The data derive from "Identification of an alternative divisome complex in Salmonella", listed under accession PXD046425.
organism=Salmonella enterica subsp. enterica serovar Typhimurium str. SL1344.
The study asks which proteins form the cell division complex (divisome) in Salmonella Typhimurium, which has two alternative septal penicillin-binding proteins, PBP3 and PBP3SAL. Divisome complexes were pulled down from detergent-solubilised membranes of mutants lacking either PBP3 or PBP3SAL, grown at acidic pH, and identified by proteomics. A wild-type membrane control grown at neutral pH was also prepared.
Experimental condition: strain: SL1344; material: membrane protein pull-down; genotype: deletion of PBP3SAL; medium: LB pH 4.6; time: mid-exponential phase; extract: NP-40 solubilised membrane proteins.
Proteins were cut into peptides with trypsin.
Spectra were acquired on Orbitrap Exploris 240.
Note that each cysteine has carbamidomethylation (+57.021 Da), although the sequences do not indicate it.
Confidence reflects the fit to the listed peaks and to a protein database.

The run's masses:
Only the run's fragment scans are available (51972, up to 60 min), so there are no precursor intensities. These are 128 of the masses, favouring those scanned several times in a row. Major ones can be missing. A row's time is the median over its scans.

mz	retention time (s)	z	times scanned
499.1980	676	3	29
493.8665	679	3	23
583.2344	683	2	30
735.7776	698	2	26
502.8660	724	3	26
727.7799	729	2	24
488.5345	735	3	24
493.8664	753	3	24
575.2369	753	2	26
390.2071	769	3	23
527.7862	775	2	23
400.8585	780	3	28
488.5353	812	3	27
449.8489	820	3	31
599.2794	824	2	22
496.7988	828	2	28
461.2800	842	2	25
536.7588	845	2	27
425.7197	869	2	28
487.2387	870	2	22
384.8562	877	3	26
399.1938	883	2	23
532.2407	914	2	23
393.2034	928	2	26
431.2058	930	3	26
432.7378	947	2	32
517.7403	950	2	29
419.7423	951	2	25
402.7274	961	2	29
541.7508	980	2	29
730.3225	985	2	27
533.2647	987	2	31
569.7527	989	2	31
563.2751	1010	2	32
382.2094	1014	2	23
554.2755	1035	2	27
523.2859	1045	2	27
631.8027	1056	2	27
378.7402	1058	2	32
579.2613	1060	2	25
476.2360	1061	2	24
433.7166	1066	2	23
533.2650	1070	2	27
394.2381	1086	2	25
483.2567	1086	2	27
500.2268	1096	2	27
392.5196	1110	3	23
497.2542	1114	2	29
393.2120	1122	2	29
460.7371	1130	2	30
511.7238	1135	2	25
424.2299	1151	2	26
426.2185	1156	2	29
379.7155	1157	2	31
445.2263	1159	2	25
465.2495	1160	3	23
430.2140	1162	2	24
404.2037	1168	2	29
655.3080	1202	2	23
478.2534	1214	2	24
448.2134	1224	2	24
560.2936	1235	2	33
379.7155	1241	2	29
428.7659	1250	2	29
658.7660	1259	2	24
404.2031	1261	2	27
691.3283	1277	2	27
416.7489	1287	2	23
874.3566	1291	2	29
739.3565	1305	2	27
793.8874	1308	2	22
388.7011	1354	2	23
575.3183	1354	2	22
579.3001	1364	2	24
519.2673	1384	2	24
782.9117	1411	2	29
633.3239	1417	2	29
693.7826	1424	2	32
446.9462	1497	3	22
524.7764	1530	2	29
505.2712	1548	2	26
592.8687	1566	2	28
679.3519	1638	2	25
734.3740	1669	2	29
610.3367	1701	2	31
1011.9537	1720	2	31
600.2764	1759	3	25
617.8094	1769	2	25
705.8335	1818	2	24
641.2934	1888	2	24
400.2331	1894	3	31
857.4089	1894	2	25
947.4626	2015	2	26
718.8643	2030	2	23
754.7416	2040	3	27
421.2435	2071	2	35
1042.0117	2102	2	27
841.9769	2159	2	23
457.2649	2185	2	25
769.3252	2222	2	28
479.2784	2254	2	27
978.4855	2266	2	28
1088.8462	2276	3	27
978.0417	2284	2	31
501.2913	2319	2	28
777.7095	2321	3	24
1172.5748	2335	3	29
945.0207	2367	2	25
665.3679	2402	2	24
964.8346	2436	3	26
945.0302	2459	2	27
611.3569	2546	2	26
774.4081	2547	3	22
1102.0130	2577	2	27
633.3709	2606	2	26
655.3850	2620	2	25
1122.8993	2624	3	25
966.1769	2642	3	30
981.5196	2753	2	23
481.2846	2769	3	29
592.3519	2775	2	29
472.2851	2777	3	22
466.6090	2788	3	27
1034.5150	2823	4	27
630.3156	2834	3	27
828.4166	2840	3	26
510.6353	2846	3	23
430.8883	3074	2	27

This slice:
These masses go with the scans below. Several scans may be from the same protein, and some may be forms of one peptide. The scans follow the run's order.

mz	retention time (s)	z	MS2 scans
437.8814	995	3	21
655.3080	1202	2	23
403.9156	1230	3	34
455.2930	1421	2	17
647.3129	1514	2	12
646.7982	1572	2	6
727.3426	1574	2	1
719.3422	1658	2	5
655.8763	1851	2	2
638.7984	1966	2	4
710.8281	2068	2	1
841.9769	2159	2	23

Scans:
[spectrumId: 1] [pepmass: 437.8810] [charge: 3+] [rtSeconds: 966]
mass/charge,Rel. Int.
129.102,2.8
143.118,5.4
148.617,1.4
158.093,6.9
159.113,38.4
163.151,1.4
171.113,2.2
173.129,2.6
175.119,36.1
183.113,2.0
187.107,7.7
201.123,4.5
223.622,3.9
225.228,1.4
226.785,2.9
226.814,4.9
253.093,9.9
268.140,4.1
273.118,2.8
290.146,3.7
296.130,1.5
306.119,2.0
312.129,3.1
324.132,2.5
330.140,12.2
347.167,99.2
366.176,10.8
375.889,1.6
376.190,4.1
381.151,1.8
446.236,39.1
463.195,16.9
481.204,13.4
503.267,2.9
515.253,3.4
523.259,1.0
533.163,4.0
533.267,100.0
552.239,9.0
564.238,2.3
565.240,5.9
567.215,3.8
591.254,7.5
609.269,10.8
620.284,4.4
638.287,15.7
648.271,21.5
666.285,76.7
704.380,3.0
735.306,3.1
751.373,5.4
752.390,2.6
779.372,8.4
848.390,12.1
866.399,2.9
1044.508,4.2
Ions assigned:
175.119	y1
290.146	y2
347.167	y3
446.236	y4
223.622	y4²⁺
533.267	y5
366.176	b3
481.204	b4
552.239	b5
666.285	b7
779.372	b8
866.399	b9
158.093	y1-NH3
273.118	y2-NH3
330.140	y3-NH3
515.253	y5-H2O
463.195	b4-H2O
591.254	b6-H2O
296.130	b6-H2O²⁺
648.271	b7-H2O
848.390	b9-H2O
201.123	a2
638.287	a7
751.373	a8
143.118	int. GI-CO
159.113	int. SV-CO
171.113	int. GI
187.107	int. SV
253.093	int. HD
324.132	int. HDA
381.151	int. HDAG
Candidates, best first:
1. EVHDAGGISVGDR | secure, 99%

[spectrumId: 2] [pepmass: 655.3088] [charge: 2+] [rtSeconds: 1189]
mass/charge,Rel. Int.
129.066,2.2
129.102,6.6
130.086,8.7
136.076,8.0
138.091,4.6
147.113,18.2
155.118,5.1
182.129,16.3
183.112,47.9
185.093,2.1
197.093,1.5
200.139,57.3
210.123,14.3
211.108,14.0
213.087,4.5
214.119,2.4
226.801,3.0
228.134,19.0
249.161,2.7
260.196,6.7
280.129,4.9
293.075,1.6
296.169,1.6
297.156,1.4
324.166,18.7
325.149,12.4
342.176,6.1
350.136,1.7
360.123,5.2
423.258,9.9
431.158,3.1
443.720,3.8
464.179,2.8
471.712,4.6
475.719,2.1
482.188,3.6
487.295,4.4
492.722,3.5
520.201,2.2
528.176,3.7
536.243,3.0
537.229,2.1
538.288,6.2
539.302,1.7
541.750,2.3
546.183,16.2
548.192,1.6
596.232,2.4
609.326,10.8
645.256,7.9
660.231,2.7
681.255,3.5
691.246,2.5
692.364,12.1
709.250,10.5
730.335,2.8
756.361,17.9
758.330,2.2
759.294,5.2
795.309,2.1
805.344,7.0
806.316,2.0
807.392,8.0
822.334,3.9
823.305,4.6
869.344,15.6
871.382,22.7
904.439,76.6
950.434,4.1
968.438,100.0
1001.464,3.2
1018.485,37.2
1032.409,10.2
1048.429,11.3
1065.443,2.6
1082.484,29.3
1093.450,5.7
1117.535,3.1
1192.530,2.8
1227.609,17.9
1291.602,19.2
Ions assigned:
147.113	y1
260.196	y2
423.258	y3
538.288	y4
609.326	y5
756.361	y6
871.382	y7
968.438	y8
1082.484	y9
541.750	y9²⁺
228.134	b2
342.176	b3
129.102	y1-H2O
130.086	y1-NH3
692.364	y6-CH4SO
807.392	y7-CH4SO
904.439	y8-CH4SO
950.434	y8-H2O
475.719	y8-H2O²⁺
1018.485	y9-CH4SO
1065.443	y9-NH3
210.123	b2-H2O
211.108	b2-NH3
324.166	b3-H2O
325.149	b3-NH3
536.243	b5-H2O
537.229	b5-NH3
869.344	b8-H2O
1032.409	b9-H2O
200.139	a2
185.093	int. PD-CO
213.087	int. PD
214.119	int. VN
350.136	int. ADY
360.123	int. PDM(ox)
431.158	int. PDM(ox)A
546.183	int. PDM(ox)AD
709.250	int. PDM(ox)ADY
136.076	immonium Y
Candidates, best first:
1. QVNPDM(ox)ADYIK | secure, 99%

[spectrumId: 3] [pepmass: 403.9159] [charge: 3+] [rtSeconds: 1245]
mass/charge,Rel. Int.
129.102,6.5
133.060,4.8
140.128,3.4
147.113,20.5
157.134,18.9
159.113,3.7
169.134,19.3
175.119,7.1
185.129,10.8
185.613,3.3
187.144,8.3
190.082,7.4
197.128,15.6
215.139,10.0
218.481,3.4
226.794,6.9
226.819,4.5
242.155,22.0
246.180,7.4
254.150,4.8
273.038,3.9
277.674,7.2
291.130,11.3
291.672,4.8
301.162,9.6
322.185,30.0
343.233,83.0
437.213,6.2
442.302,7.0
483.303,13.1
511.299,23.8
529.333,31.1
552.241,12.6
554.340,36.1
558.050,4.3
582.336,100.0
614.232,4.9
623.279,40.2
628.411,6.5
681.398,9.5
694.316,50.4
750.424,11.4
Ions assigned:
147.113	y1
246.180	y2
343.233	y3
442.302	y4
529.333	y5
628.411	y6
301.162	b3
511.299	b5
582.336	b6
291.672	b6²⁺
681.398	b7
129.102	y1-H2O
750.424	b8-H2O
483.303	a5
554.340	a6
157.134	int. LA-CO
169.134	int. VP-CO
185.129	int. LA
197.128	int. VP
Candidates, best first:
1. SGRPLAVSVPVK | secure, 99%

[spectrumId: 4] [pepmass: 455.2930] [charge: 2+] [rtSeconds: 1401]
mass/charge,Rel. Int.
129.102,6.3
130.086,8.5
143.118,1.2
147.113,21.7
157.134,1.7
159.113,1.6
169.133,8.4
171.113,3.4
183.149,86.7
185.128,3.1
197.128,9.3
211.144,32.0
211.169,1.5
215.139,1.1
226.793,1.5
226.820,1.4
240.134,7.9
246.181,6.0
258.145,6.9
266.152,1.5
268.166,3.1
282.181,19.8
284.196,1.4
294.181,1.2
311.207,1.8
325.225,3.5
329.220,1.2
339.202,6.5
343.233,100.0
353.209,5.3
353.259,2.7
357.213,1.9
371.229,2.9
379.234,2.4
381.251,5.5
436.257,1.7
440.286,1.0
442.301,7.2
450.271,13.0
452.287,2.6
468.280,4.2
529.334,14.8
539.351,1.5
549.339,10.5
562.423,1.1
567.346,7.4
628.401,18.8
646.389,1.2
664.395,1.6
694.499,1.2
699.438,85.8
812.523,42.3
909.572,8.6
Against scan 3, this peptide measures about 300.15 Da lighter. Shared peaks include scan 3's y1, y2, y3, y4, y5 and y6. Moved by the same mass: scan 3's b5 to 211.144 (b2 here), b6 to 282.181 (b3 here), b7 to 381.251 (b4 here).
Ions assigned:
147.113	y1
246.181	y2
343.233	y3
442.301	y4
529.334	y5
628.401	y6
699.438	y7
812.523	y8
211.144	b2
282.181	b3
381.251	b4
468.280	b5
567.346	b6
664.395	b7
129.102	y1-H2O
130.086	y1-NH3
325.225	y3-H2O
450.271	b5-H2O
549.339	b6-H2O
646.389	b7-H2O
183.149	a2
440.286	a5
539.351	a6
909.572	prec
143.118	int. AV-CO
157.134	int. LA-CO
169.133	int. VP-CO
171.113	int. AV
185.128	int. LA
197.128	int. VP
240.134	int. AVS-H2O
258.145	int. AVS
284.196	int. LAV
357.213	int. AVSV
371.229	int. LAVS
Candidates, best first:
1. PLAVSVPVK | secure, 99%

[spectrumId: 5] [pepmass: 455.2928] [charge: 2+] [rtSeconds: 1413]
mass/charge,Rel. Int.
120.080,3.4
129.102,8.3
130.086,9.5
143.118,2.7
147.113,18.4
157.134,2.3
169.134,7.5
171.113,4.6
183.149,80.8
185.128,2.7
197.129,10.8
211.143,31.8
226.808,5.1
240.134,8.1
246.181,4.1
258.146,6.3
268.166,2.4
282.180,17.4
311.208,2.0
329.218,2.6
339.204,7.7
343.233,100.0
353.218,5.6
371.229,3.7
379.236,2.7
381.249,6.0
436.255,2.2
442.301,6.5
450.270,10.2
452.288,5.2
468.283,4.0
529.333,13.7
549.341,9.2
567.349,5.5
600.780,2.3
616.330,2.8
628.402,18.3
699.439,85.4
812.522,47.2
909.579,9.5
Same precursor as scan 4 and at about the same time. The peaks in common include scan 4's y1, y2, y3, y4, y5, y6, y7 and y8.
Ions assigned:
147.113	y1
246.181	y2
343.233	y3
442.301	y4
529.333	y5
628.402	y6
699.439	y7
812.522	y8
211.143	b2
282.180	b3
381.249	b4
468.283	b5
567.349	b6
129.102	y1-H2O
130.086	y1-NH3
450.270	b5-H2O
549.341	b6-H2O
183.149	a2
909.579	prec
143.118	int. AV-CO
157.134	int. LA-CO
169.134	int. VP-CO
171.113	int. AV
185.128	int. LA
197.129	int. VP
240.134	int. AVS-H2O
258.146	int. AVS
371.229	int. LAVS
Candidates, best first:
1. PLAVSVPVK | secure, 99%

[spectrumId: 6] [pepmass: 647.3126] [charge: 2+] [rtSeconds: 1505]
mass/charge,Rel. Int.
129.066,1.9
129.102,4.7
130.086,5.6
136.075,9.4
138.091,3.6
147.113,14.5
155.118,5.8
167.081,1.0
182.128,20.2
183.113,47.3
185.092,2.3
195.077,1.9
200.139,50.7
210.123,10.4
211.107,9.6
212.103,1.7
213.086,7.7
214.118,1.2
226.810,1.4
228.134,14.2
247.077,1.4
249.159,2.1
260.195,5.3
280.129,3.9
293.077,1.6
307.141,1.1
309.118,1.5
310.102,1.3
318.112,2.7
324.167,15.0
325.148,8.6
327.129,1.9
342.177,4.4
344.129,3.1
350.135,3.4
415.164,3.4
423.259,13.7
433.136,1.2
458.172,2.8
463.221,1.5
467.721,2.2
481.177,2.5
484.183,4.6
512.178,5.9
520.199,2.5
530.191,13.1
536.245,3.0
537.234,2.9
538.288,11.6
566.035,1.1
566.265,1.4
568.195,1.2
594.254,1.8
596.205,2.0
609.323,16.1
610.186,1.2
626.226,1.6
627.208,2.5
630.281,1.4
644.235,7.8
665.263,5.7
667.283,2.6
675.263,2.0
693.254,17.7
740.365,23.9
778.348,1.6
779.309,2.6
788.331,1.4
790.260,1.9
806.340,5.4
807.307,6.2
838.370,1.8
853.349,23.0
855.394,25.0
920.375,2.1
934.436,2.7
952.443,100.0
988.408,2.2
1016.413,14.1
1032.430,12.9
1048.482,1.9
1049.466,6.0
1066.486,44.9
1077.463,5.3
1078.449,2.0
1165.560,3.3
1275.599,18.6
Compared with scan 2, the neutral mass is about 15.99 Da lighter. Shared peaks include that scan's b2, b3, y1, y2, y3, y4 and y5. Moved by the same mass: that scan's y6 to 740.365, y7 to 855.394, y8 to 952.443, y9 to 1066.486.
Ions assigned:
147.113	y1
260.195	y2
423.259	y3
538.288	y4
609.323	y5
740.365	y6
855.394	y7
952.443	y8
1066.486	y9
1165.560	y10
228.134	b2
342.177	b3
129.102	y1-H2O
130.086	y1-NH3
838.370	y7-NH3
934.436	y8-H2O
467.721	y8-H2O²⁺
1048.482	y9-H2O
1049.466	y9-NH3
210.123	b2-H2O
211.107	b2-NH3
324.167	b3-H2O
325.148	b3-NH3
536.245	b5-H2O
537.234	b5-NH3
667.283	b6-H2O
853.349	b8-H2O
1016.413	b9-H2O
200.139	a2
185.092	int. PD-CO
212.103	int. NP
213.086	int. PD
214.118	int. VN
247.077	int. DM
318.112	int. DMA
327.129	int. NPD
344.129	int. PDM
350.135	int. ADY
415.164	int. PDMA
433.136	int. DMAD
458.172	int. NPDM
463.221	int. ADYI
481.177	int. MADY
530.191	int. PDMAD
693.254	int. PDMADY
136.075	immonium Y
Candidates, best first:
1. QVNPDMADYIK | secure, 99%

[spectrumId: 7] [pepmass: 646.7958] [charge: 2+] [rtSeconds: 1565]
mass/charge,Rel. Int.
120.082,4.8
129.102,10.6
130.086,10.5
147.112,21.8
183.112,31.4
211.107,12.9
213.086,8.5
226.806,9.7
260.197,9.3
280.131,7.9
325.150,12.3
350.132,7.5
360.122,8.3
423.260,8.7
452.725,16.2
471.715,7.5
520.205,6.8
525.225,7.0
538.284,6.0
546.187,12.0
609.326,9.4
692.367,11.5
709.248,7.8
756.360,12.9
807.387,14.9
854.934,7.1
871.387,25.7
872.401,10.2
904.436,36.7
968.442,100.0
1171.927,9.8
Relative to scan 2, the neutral mass is about 17.03 Da lighter. Recurring here: scan 2's y1, y2, y3, y4, y5, y6, y7 and y8. Moved by the same mass: that scan's b2 to 211.107, b3 to 325.150.
Ions assigned:
147.112	y1
260.197	y2
423.260	y3
538.284	y4
609.326	y5
756.360	y6
871.387	y7
968.442	y8
211.107	b2
325.150	b3
129.102	y1-H2O
130.086	y1-NH3
807.387	y7-CH4SO
904.436	y8-CH4SO
520.205	b5-NH3
183.112	a2
213.086	int. PD
350.132	int. ADY
360.122	int. PDM(ox)
546.187	int. PDM(ox)AD
709.248	int. PDM(ox)ADY
Candidates, best first:
1. (pyro)-QVNPDM(ox)ADYIK | secure, 99%

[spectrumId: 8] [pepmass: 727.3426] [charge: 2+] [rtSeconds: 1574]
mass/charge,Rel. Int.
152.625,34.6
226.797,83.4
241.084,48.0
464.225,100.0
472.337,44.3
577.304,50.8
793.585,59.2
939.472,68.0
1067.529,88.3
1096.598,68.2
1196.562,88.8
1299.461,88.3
Ions assigned:
464.225	y3
577.304	y4
939.472	y7
1067.529	y8
1196.562	y9
241.084	b2-NH3
Candidates, best first:
1. QEEQTNFISW(ox)R | favoured, 70%

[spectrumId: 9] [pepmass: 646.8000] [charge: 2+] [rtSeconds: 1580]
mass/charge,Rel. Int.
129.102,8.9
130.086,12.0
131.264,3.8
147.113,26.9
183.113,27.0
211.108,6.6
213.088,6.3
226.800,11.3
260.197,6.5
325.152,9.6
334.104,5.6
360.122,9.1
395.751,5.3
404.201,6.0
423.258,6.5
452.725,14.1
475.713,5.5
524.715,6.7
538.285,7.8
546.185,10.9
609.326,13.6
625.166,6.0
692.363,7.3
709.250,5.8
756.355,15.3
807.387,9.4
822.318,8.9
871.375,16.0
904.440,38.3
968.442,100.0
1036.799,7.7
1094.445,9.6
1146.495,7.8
Same precursor as scan 7 and at about the same time. The peaks in common include scan 7's b3, y1, y2, y3, y4, y5, y6 and y8.
Ions assigned:
147.113	y1
260.197	y2
423.258	y3
538.285	y4
609.326	y5
756.355	y6
968.442	y8
211.108	b2
325.152	b3
129.102	y1-H2O
130.086	y1-NH3
692.363	y6-CH4SO
807.387	y7-CH4SO
904.440	y8-CH4SO
475.713	y8-H2O²⁺
183.113	a2
213.088	int. PD
360.122	int. PDM(ox)
546.185	int. PDM(ox)AD
709.250	int. PDM(ox)ADY
Candidates, best first:
1. (pyro)-QVNPDM(ox)ADYIK | secure, 99%

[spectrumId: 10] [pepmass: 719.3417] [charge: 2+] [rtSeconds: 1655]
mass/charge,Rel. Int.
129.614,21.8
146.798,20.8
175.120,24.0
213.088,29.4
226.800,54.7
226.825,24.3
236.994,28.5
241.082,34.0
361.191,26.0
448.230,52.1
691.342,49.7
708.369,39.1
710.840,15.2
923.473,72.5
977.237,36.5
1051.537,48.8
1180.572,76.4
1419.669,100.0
Ions assigned:
175.120	y1
448.230	y3
708.369	y5
923.473	y7
1051.537	y8
1180.572	y9
241.082	b2-NH3
710.840	prec-NH3²⁺
Candidates, best first:
1. QEEQTNFISWR | secure, 99%

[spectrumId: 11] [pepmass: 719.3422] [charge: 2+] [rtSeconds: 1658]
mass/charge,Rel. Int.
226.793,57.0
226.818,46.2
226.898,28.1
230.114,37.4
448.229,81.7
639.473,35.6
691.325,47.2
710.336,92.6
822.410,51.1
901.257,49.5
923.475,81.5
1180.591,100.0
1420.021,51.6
Same precursor as scan 10 and at about the same time. The peaks in common include scan 10's y3, y7 and y9.
Ions assigned:
448.229	y3
822.410	y6
923.475	y7
1180.591	y9
230.114	a2
710.336	prec-H2O²⁺
Candidates, best first:
1. QEEQTNFISWR | probable, 90%

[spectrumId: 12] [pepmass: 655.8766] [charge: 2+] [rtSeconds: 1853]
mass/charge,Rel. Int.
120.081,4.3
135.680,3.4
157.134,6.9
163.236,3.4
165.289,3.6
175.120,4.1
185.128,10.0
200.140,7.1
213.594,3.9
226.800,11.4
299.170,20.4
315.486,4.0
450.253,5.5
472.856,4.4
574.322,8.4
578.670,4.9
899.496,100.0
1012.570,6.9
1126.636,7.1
Ions assigned:
175.120	y1
574.322	y5
899.496	y8
450.253	y8²⁺
1012.570	y9
1126.636	y10
185.128	b2
299.170	b3
157.134	a2
Candidates, best first:
1. ALNIPLDQLSAR | probable, 90%

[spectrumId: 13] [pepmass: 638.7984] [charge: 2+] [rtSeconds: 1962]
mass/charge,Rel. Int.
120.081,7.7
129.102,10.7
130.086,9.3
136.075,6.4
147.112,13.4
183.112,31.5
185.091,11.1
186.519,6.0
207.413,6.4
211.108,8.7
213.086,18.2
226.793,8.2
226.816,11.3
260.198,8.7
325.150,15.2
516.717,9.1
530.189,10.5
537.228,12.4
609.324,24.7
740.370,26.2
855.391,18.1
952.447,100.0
Relative to scan 7, this peptide measures about 15.99 Da lighter. Shared peaks include that scan's b2, b3, y1, y2 and y5. Moved by the same mass: that scan's y6 to 740.370, y7 to 855.391, y8 to 952.447.
Ions assigned:
147.112	y1
260.198	y2
609.324	y5
740.370	y6
855.391	y7
952.447	y8
211.108	b2
325.150	b3
537.228	b5
129.102	y1-H2O
130.086	y1-NH3
183.112	a2
185.091	int. PD-CO
213.086	int. PD
530.189	int. PDMAD
136.075	immonium Y
Candidates, best first:
1. (pyro)-QVNPDMADYIK | secure, 99%

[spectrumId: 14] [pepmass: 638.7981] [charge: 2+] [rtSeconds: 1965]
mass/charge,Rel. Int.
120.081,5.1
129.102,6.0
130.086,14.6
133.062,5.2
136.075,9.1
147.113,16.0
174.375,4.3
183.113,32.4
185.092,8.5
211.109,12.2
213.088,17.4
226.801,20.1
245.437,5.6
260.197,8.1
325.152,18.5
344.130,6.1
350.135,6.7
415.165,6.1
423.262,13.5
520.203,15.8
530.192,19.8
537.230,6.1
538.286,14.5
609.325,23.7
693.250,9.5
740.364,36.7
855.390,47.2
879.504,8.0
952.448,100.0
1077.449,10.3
The same precursor as scan 13 and at about the same time. The peaks in common include that scan's b3, b5, y1, y2, y5, y6, y7 and y8.
Ions assigned:
147.113	y1
260.197	y2
423.262	y3
538.286	y4
609.325	y5
740.364	y6
855.390	y7
952.448	y8
211.109	b2
325.152	b3
537.230	b5
129.102	y1-H2O
130.086	y1-NH3
520.203	b5-NH3
183.113	a2
185.092	int. PD-CO
213.088	int. PD
344.130	int. PDM
350.135	int. ADY
415.165	int. PDMA
530.192	int. PDMAD
136.075	immonium Y
Candidates, best first:
1. (pyro)-QVNPDMADYIK | secure, 99%

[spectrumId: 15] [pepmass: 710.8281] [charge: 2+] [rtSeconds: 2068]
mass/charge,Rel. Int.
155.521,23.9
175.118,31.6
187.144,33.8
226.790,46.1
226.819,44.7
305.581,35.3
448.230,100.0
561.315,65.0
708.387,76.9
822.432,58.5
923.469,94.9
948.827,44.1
Relative to scan 10, this peptide measures about 17.03 Da lighter. The peaks in common include that scan's y1, y3 and y7.
Ions assigned:
175.118	y1
448.230	y3
561.315	y4
708.387	y5
822.432	y6
923.469	y7
Candidates, best first:
1. (pyro)-QEEQTNFISWR | secure, 99%

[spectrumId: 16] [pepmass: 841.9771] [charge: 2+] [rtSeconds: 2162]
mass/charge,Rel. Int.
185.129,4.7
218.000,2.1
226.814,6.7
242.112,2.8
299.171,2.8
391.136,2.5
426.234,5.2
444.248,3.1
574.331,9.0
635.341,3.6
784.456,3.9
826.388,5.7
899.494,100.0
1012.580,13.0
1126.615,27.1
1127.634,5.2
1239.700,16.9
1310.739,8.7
Against scan 12, the neutral mass is about 372.20 Da heavier. Recurring here: that scan's b2, y5, y8, y9 and y10.
Ions assigned:
574.331	y5
899.494	y8
1012.580	y9
1126.615	y10
1239.700	y11
1310.739	y12
185.129	b2
444.248	b5
784.456	b8
426.234	b5-H2O
299.171	int. ALN
Candidates, best first:
1. ALSTALNIPLDQLSAR | probable, 90%

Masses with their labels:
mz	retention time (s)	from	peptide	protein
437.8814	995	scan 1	EVHDAGGISVGDR	ftsI
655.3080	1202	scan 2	QVNPDM(ox)ADYIK	ftsI
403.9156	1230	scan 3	SGRPLAVSVPVK	ftsI
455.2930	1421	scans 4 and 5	PLAVSVPVK	ftsI
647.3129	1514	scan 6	QVNPDMADYIK	ftsI
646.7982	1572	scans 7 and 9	(pyro)-QVNPDM(ox)ADYIK	ftsI
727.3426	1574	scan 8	QEEQTNFISW(ox)R (uncertain)	ftsI, if the peptide is right
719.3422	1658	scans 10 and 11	QEEQTNFISWR	ftsI
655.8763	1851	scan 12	ALNIPLDQLSAR	ftsI
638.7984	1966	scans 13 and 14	(pyro)-QVNPDMADYIK	ftsI
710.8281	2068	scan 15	(pyro)-QEEQTNFISWR	ftsI
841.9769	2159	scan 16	ALSTALNIPLDQLSAR	ftsI

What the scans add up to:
- Scans 1, 2, 3, 4, 5, 6, 7, 9, 10, 11, 12, 13, 14, 15 and 16: 7 peptides of Peptidoglycan D,D-transpeptidase FtsI (ftsI, Q7CR83). These scans cover residues 13-23, 78-89, 97-109, 112-127 and 142-152 of its 588 residues. Scan 8 may belong here too.